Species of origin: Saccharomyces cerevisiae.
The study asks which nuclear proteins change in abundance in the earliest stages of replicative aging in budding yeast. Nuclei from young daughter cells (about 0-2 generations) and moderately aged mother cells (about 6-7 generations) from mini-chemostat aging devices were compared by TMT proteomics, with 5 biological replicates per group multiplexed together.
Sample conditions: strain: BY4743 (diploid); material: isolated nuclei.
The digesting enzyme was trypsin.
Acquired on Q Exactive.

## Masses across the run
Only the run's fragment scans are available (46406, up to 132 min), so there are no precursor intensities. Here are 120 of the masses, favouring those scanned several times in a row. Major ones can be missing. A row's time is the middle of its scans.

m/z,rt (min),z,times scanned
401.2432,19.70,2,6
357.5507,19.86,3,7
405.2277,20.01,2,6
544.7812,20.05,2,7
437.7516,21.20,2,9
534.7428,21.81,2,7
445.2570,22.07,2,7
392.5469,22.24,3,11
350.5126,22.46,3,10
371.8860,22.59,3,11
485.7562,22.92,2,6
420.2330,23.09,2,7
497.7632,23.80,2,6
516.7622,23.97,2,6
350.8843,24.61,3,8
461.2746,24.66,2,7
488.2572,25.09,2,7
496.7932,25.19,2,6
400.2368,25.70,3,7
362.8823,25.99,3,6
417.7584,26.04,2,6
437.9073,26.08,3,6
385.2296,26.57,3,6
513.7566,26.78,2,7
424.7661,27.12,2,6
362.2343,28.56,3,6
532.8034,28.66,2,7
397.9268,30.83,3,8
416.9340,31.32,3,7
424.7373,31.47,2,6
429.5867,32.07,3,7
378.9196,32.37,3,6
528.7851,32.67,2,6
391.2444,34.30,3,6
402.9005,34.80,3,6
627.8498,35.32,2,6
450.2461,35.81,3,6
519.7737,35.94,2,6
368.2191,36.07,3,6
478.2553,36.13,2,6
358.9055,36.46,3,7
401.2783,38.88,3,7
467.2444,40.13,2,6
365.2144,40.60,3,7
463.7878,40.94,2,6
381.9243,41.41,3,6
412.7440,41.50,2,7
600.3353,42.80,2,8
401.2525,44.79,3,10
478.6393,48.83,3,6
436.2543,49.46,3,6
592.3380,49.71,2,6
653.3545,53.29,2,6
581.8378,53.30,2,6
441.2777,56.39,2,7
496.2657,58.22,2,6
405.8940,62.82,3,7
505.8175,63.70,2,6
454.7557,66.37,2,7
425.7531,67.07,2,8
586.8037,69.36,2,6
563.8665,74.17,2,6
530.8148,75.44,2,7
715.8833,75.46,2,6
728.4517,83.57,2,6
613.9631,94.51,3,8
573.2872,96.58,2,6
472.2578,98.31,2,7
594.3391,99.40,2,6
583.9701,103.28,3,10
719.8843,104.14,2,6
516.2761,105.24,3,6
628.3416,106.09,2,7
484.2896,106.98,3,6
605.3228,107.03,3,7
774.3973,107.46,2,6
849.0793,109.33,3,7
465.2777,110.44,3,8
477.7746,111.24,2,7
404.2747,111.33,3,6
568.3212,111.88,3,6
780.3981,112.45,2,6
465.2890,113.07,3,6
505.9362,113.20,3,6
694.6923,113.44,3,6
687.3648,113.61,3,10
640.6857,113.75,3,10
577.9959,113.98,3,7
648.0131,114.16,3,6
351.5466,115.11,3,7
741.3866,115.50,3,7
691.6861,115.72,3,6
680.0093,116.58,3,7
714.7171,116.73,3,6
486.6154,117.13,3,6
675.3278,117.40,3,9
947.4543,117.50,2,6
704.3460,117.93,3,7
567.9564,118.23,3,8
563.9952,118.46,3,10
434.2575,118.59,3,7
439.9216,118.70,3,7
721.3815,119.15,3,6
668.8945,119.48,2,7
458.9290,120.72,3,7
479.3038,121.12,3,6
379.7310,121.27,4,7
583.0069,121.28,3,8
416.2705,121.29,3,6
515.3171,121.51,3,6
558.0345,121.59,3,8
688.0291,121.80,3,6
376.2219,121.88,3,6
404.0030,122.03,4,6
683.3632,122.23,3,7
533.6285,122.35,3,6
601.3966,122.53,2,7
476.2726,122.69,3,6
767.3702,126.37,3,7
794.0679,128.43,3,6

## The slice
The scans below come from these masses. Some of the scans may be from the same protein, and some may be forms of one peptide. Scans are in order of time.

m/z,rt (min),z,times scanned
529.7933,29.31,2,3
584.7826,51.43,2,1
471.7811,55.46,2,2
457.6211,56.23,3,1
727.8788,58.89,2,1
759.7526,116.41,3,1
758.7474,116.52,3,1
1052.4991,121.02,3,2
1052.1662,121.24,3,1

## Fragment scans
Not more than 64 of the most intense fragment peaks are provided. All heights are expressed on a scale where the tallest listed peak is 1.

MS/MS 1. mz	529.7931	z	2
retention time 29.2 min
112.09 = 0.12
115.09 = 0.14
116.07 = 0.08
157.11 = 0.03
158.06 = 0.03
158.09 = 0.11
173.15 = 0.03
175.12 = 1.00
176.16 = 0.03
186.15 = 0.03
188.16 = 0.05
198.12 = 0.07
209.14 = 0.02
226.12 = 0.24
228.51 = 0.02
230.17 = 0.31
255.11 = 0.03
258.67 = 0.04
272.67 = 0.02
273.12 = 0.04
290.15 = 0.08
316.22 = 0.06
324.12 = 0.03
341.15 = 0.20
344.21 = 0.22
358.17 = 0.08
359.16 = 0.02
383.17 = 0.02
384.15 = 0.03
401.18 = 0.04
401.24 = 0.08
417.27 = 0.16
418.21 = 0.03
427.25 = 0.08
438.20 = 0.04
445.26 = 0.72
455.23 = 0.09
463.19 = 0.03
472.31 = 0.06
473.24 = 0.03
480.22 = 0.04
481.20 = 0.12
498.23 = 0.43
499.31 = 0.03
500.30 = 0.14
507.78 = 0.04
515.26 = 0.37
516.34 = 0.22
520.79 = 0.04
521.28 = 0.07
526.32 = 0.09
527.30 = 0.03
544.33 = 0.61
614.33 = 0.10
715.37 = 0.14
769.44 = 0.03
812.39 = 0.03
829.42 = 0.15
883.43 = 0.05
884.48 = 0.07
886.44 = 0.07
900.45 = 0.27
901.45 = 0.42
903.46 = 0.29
Fragment annotation:
y(1): 175.12
y(2): 290.15
y(3): 418.21
y(4): 515.26
y(5): 614.33
y(6): 715.37
b(1): 344.21
b(2): 445.26
b(3): 544.33
b(5): 769.44
y(1)-H2O: 157.11
y(1)-NH3: 158.09
y(2)-NH3: 273.12
y(3)-NH3: 401.18
y(4)-NH3: 498.23
b(2)-H2O: 427.25
b(3)-H2O: 526.32
b(3)-NH3: 527.30
a(1): 316.22
a(2): 417.27
a(3): 516.34
precursor-H2O^2: 520.79
precursor-NH3^2: 521.28
PQ-CO internal: 198.12
PQ internal: 226.12
PQD internal: 341.15
R-NH3 immonium: 112.09
whole tag: 230.17
Hits:
  (+229.16)-NTVPQDR, very strong
From: Ribose-phosphate pyrophosphokinase 5 (PRS5, Q12265)

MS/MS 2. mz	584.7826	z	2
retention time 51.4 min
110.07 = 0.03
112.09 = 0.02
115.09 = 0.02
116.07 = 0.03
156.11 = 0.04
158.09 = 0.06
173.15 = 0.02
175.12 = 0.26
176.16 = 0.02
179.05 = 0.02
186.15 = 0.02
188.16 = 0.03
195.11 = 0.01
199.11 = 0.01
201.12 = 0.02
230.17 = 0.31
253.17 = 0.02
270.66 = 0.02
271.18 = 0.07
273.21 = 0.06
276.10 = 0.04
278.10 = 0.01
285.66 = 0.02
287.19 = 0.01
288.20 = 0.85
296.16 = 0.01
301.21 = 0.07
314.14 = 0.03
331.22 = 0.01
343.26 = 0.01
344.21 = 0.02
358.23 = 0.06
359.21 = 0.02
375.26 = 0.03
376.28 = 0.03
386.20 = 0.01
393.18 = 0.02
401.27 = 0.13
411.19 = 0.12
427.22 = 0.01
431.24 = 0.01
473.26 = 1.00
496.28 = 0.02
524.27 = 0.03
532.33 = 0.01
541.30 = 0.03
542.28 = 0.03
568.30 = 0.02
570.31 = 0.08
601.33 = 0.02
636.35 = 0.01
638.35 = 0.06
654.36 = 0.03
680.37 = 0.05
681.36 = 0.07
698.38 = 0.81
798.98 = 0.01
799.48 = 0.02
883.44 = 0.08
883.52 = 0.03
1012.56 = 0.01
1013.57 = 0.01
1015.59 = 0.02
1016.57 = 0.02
Fragment annotation: none made
Hits: no confident match

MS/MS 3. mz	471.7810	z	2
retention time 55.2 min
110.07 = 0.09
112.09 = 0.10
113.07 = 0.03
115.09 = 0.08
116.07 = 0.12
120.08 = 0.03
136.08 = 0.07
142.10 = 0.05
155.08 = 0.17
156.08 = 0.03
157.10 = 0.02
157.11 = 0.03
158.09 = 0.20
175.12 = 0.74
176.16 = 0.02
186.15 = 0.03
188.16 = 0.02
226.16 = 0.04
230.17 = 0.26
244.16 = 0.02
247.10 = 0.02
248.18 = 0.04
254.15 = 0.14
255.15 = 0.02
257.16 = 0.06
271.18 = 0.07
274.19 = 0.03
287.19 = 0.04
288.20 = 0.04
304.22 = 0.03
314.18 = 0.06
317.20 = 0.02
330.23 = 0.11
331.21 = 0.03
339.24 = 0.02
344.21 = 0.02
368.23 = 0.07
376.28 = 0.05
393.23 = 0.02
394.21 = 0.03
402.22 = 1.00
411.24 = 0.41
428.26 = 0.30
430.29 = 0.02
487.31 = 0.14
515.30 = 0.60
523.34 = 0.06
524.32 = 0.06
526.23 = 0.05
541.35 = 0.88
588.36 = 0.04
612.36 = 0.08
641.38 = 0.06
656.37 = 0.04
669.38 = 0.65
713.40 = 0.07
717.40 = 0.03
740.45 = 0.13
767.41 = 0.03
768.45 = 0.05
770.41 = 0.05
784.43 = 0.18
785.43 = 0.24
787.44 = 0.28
Fragment annotation:
y(1): 175.12
y(2): 274.19
y(3): 331.21
y(4): 428.26
y(5): 541.35
y(5)^2: 271.18
y(6): 656.37
b(1): 287.19
b(2): 402.22
b(3): 515.30
b(4): 612.36
b(5): 669.38
b(6): 768.45
y(1)-H2O: 157.11
y(1)-NH3: 158.09
y(2)-NH3: 257.16
y(3)-NH3: 314.18
y(4)-NH3: 411.24
y(5)-NH3: 524.32
a(3): 487.31
a(5): 641.38
a(6): 740.45
PG internal: 155.08
GV internal: 157.10
PGV internal: 254.15
R-NH3 immonium: 112.09
whole tag: 230.17
Hits:
  (+229.16)-GDIPGVR, very strong
From: Small ribosomal subunit protein uS12A (RPS23A, P0CX29)

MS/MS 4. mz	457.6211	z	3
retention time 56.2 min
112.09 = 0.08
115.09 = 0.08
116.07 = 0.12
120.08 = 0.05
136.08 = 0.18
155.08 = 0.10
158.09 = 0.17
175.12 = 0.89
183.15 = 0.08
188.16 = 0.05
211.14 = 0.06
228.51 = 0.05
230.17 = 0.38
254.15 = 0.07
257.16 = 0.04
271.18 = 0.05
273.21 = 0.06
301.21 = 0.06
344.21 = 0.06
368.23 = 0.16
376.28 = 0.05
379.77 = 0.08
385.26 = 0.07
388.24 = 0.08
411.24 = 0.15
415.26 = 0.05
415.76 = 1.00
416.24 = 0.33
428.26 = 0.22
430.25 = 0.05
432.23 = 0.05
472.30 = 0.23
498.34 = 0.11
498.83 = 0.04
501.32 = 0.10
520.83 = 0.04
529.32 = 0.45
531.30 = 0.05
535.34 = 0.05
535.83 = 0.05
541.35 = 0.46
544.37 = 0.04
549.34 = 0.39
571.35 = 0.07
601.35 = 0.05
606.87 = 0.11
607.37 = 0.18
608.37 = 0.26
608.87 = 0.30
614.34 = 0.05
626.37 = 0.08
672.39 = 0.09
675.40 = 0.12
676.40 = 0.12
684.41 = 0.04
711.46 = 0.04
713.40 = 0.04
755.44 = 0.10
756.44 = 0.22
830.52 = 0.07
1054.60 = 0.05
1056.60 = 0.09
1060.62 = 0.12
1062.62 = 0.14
Compared with scan 3, this peptide measures about 428.29 Da heavier. Shared peaks include that scan's y(1), y(4), y(5) and y(5)^2. Moved by the same mass: scan 3's b(2) to 830.52 (b(4) here).
Fragment annotation:
y(1): 175.12
y(4): 428.26
y(5): 541.35
y(5)^2: 271.18
y(7): 713.40
y(8)^2: 535.83
b(1): 301.21
b(4): 830.52
b(4)^2: 415.76
b(5)^2: 472.30
b(6)^2: 520.83
b(7)^2: 549.34
y(1)-NH3: 158.09
y(2)-NH3: 257.16
y(4)-NH3: 411.24
a(1): 273.21
PG internal: 155.08
IP-CO internal: 183.15
IP internal: 211.14
PGV internal: 254.15
R-NH3 immonium: 112.09
whole tag: 230.17
Hits:
  (+229.16)-AK(+229.16)GDIPGVR, very strong
From: Small ribosomal subunit protein uS12A (RPS23A, P0CX29)

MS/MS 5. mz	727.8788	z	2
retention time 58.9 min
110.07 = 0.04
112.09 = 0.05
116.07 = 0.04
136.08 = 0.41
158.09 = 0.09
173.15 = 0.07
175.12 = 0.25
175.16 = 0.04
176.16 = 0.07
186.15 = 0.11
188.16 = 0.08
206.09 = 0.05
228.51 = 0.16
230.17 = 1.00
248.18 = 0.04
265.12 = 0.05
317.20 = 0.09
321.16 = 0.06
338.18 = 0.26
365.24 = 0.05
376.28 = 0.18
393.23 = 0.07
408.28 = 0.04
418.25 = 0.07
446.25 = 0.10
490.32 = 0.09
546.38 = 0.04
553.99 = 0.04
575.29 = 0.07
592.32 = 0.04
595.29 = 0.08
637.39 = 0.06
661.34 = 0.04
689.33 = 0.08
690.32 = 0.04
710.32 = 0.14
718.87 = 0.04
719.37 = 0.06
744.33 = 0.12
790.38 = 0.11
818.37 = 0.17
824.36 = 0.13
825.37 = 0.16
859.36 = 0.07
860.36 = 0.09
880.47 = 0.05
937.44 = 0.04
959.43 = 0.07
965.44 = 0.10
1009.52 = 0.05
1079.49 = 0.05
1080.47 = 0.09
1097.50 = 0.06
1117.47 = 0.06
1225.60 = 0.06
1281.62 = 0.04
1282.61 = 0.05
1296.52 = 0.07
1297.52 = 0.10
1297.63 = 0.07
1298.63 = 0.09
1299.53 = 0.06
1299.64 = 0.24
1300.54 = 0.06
Fragment annotation:
y(1): 376.28
y(2): 490.32
y(3): 637.39
y(5): 880.47
y(6): 1009.52
b(1): 317.20
b(2): 446.25
b(3): 575.29
b(4): 689.33
b(5): 818.37
b(6): 965.44
b(7): 1079.49
a(2): 418.25
a(4): 661.34
a(5): 790.38
a(6): 937.44
precursor-H2O^2: 718.87
precursor-NH3^2: 719.37
whole tag: 230.17
Hits:
  (+229.16)-SEENEFNK(+229.16), very strong
From: Something about silencing protein 10 (SAS10, Q12136)

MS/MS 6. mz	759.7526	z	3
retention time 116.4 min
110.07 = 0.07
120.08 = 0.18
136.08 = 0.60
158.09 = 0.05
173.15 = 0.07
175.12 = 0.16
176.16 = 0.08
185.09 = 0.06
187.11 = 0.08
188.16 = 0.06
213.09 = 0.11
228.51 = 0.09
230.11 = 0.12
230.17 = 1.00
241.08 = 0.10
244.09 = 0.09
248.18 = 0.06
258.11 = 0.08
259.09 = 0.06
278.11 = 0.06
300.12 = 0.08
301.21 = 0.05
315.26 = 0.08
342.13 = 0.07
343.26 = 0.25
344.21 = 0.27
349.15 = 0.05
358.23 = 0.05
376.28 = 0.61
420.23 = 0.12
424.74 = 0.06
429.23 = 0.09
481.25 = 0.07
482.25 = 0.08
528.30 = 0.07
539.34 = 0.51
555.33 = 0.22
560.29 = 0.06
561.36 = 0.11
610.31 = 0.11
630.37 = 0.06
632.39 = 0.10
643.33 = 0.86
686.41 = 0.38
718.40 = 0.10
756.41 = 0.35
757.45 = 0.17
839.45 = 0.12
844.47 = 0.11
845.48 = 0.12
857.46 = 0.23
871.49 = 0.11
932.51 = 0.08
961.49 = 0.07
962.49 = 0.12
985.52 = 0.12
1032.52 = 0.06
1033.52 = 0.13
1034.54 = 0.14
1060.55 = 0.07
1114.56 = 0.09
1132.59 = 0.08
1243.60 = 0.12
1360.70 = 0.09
Fragment annotation:
y(1): 376.28
y(4): 561.36
y(5): 632.39
y(7): 844.47
b(1): 343.26
b(3): 555.33
b(4): 718.40
b(6): 961.49
b(7): 1032.52
b(8)-NH3: 1114.56
a(1): 315.26
DAG internal: 244.09
SPD internal: 300.12
Y immonium: 136.08
whole tag: 230.17
y(7)+i: 845.48
b(6)+i: 962.49
b(7)+i: 1033.52
b(7)+2i: 1034.54
Hits:
  (+229.16)-IPDYQDAVIVSPDAGGAK(+229.16) isolated at M+3, very strong
From: Ribose-phosphate pyrophosphokinase 5 (PRS5, Q12265)

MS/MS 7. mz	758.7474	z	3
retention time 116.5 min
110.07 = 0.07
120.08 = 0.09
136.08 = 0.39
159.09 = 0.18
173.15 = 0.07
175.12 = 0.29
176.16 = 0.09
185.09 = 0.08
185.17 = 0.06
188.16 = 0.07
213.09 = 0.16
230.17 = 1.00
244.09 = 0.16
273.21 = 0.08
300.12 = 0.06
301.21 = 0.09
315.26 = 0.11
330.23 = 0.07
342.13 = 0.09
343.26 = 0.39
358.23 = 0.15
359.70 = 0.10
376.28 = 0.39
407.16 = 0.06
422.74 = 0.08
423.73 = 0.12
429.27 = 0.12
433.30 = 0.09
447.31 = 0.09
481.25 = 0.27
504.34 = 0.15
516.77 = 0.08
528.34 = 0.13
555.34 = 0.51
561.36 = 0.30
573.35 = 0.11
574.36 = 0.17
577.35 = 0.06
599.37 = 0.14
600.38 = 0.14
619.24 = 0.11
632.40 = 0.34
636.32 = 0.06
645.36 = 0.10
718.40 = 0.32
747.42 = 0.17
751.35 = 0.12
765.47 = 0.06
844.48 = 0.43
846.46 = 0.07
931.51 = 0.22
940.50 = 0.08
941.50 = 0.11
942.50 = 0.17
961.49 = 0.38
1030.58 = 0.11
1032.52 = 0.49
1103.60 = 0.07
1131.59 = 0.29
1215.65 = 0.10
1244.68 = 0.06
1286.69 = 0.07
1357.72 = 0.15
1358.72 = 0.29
Fragment annotation:
y(1): 376.28
y(2): 447.31
y(3): 504.34
y(4): 561.36
y(5): 632.40
y(6): 747.42
y(7): 844.48
y(7)^2: 422.74
y(8): 931.51
y(9): 1030.58
b(1): 343.26
b(3): 555.34
b(4): 718.40
b(5): 846.46
b(6): 961.49
b(7): 1032.52
b(8): 1131.59
b(9): 1244.68
a(1): 315.26
a(8): 1103.60
SP internal: 185.09
PD internal: 213.09
QD internal: 244.09
SPD internal: 300.12
DYQ internal: 407.16
PDYQD internal: 619.24
Y immonium: 136.08
whole tag: 230.17
Hits:
  (+229.16)-IPDYQDAVIVSPDAGGAK(+229.16), very strong
From: Ribose-phosphate pyrophosphokinase 5 (PRS5, Q12265)

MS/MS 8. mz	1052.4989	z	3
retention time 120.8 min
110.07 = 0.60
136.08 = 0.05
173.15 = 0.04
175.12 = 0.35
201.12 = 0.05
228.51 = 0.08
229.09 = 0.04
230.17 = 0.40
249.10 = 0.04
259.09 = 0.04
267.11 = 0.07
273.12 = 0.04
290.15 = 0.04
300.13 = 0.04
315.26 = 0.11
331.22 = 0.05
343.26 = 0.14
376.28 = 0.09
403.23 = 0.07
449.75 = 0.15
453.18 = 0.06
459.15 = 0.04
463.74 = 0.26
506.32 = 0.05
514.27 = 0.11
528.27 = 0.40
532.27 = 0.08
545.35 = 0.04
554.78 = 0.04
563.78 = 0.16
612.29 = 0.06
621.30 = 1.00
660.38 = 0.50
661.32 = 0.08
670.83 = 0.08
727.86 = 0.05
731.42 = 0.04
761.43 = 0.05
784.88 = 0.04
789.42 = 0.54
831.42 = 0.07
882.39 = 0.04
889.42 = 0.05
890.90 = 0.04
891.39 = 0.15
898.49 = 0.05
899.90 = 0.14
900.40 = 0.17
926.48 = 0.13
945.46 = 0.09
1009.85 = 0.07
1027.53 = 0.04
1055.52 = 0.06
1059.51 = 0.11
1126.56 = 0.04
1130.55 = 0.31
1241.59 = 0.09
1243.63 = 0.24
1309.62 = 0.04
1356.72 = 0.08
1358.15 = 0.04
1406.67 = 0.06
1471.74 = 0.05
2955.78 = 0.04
Fragment annotation:
y(1): 175.12
y(2): 290.15
y(3): 403.23
y(4): 532.27
y(5): 661.32
y(7): 831.42
y(8): 945.46
y(9): 1059.51
y(10): 1130.55
y(11): 1243.63
y(12): 1356.72
y(13): 1471.74
b(1): 331.22
b(3): 545.35
b(4): 660.38
b(5): 789.42
b(6): 926.48
b(6)^2: 463.74
b(7): 1055.52
b(7)^2: 528.27
b(8): 1126.56
b(8)^2: 563.78
b(9): 1241.59
b(9)^2: 621.30
b(10)^2: 670.83
b(11)^2: 727.86
b(12)^2: 784.88
b(14)^2: 899.90
y(2)-NH3: 273.12
y(4)-H2O: 514.27
b(8)-H2O^2: 554.78
b(9)-H2O^2: 612.29
b(14)-H2O^2: 890.90
b(14)-NH3^2: 891.39
a(5): 761.43
a(6): 898.49
a(7): 1027.53
NN internal: 229.09
EH-H2O internal: 249.10
EE internal: 259.09
EH internal: 267.11
ANN internal: 300.13
HEAD internal: 453.18
NNDD internal: 459.15
H immonium: 110.07
whole tag: 230.17
b(14)^2+i: 900.40
Hits:
  (+229.16)-TLTDEHEADVNNDDIIANNAVEEIDR isolated at M+1, strong
From: Protein ERP2 (ERP2, P39704)

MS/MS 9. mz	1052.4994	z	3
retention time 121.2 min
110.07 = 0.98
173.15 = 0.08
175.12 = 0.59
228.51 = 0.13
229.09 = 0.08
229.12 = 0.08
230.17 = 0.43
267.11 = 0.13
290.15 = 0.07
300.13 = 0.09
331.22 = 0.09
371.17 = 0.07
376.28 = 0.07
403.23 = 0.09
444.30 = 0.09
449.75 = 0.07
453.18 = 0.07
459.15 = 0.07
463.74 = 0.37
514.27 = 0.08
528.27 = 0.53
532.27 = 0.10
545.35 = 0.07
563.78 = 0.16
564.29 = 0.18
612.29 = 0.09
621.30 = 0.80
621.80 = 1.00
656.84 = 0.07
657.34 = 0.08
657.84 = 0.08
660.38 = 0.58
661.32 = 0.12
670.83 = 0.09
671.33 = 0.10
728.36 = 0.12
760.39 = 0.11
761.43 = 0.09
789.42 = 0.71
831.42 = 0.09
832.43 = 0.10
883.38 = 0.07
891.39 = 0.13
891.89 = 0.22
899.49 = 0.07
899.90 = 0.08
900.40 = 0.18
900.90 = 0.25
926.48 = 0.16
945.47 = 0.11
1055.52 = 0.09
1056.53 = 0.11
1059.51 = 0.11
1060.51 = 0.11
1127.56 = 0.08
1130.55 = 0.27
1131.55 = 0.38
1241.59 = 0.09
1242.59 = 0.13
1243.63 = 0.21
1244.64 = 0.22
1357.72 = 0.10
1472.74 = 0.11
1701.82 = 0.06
Fragment annotation:
y(1): 175.12
y(2): 290.15
y(3): 403.23
y(4): 532.27
y(5): 661.32
y(6): 760.39
y(7): 831.42
y(8): 945.47
y(9): 1059.51
y(10): 1130.55
y(11): 1243.63
b(1): 331.22
b(2): 444.30
b(3): 545.35
b(4): 660.38
b(5): 789.42
b(6): 926.48
b(6)^2: 463.74
b(7): 1055.52
b(7)^2: 528.27
b(8)^2: 563.78
b(9): 1241.59
b(9)^2: 621.30
b(10)^2: 670.83
y(4)-H2O: 514.27
b(9)-H2O^2: 612.29
b(14)-H2O^2: 891.39
a(5): 761.43
NN internal: 229.09
DI internal: 229.12
EH internal: 267.11
ANN internal: 300.13
ANNA internal: 371.17
HEAD internal: 453.18
H immonium: 110.07
whole tag: 230.17
b(8)^2+i: 564.29
b(9)^2+i: 621.80
b(10)^2+i: 671.33
b(14)-H2O^2+i: 891.89
b(7)+i: 1056.53
y(9)+i: 1060.51
y(10)+i: 1131.55
b(9)+i: 1242.59
y(11)+i: 1244.64
Hits:
  (+229.16)-TLTDEHEADVN(+0.98)NDDIIANNAVEEIDR, very weak
  (+229.16)-TLTDEHEADVNN(+0.98)DDIIANNAVEEIDR, very weak
  (+229.16)-TLTDEHEADVNNDDIIANNAVEEIDR isolated at M+1, very weak
From: Protein ERP2 (ERP2, P39704), if the peptide is right

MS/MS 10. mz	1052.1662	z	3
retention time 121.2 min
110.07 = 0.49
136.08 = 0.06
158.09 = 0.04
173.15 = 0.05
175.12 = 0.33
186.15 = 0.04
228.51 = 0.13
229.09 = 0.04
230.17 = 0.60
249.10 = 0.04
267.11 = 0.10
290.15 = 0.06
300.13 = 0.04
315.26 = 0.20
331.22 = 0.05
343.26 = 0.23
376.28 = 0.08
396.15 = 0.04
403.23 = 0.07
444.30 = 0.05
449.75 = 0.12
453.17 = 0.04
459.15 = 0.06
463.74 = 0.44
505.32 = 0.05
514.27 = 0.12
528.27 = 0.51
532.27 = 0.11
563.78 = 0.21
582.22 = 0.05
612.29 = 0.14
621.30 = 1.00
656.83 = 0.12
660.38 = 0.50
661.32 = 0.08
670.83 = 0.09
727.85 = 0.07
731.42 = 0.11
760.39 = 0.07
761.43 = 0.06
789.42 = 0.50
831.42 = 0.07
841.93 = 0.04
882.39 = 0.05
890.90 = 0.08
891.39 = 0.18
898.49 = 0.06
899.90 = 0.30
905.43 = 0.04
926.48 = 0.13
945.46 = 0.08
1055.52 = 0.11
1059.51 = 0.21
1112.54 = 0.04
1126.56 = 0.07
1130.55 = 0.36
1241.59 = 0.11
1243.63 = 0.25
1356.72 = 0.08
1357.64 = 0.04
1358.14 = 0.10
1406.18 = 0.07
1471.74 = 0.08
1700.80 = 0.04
Fragment annotation:
y(1): 175.12
y(2): 290.15
y(3): 403.23
y(4): 532.27
y(5): 661.32
y(6): 760.39
y(7): 831.42
y(8): 945.46
y(9): 1059.51
y(10): 1130.55
y(11): 1243.63
y(12): 1356.72
y(13): 1471.74
y(15): 1700.80
b(1): 331.22
b(2): 444.30
b(4): 660.38
b(5): 789.42
b(6): 926.48
b(6)^2: 463.74
b(7): 1055.52
b(7)^2: 528.27
b(8): 1126.56
b(8)^2: 563.78
b(9): 1241.59
b(9)^2: 621.30
b(10)^2: 670.83
b(11)^2: 727.85
b(14)^2: 899.90
y(1)-NH3: 158.09
y(4)-H2O: 514.27
y(10)-H2O: 1112.54
b(9)-H2O^2: 612.29
b(14)-H2O^2: 890.90
b(14)-NH3^2: 891.39
a(5): 761.43
a(6): 898.49
NN internal: 229.09
EH-H2O internal: 249.10
EH internal: 267.11
ANN internal: 300.13
EHE internal: 396.15
HEAD internal: 453.17
NNDD internal: 459.15
H immonium: 110.07
whole tag: 230.17
Hits:
  (+229.16)-TLTDEHEADVNNDDIIANNAVEEIDR, very strong
From: Protein ERP2 (ERP2, P39704)

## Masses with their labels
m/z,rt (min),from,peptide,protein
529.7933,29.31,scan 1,(+229.16)-NTVPQDR,PRS5
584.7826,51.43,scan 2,no label,-
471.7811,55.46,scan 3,(+229.16)-GDIPGVR,RPS23A
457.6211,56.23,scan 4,(+229.16)-AK(+229.16)GDIPGVR,RPS23A
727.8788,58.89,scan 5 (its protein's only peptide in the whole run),(+229.16)-SEENEFNK(+229.16),SAS10 (rests on one peptide)
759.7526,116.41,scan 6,(+229.16)-IPDYQDAVIVSPDAGGAK(+229.16) isolated at M+3,PRS5
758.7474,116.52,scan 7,(+229.16)-IPDYQDAVIVSPDAGGAK(+229.16),PRS5
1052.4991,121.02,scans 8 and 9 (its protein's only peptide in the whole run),(+229.16)-TLTDEHEADVNNDDIIANNAVEEIDR isolated at M+1,ERP2 (rests on one peptide)
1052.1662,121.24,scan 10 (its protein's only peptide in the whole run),(+229.16)-TLTDEHEADVNNDDIIANNAVEEIDR,ERP2 (rests on one peptide)

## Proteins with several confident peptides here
- Scans 1, 6 and 7: 2 peptides of Ribose-phosphate pyrophosphokinase 5 (PRS5, Q12265). These scans cover residues 273-290 and 450-456 of its 496 residues.
- Scans 3 and 4: 2 peptides of Small ribosomal subunit protein uS12A (RPS23A, P0CX29). These scans cover residues 113-121 of its 145 residues.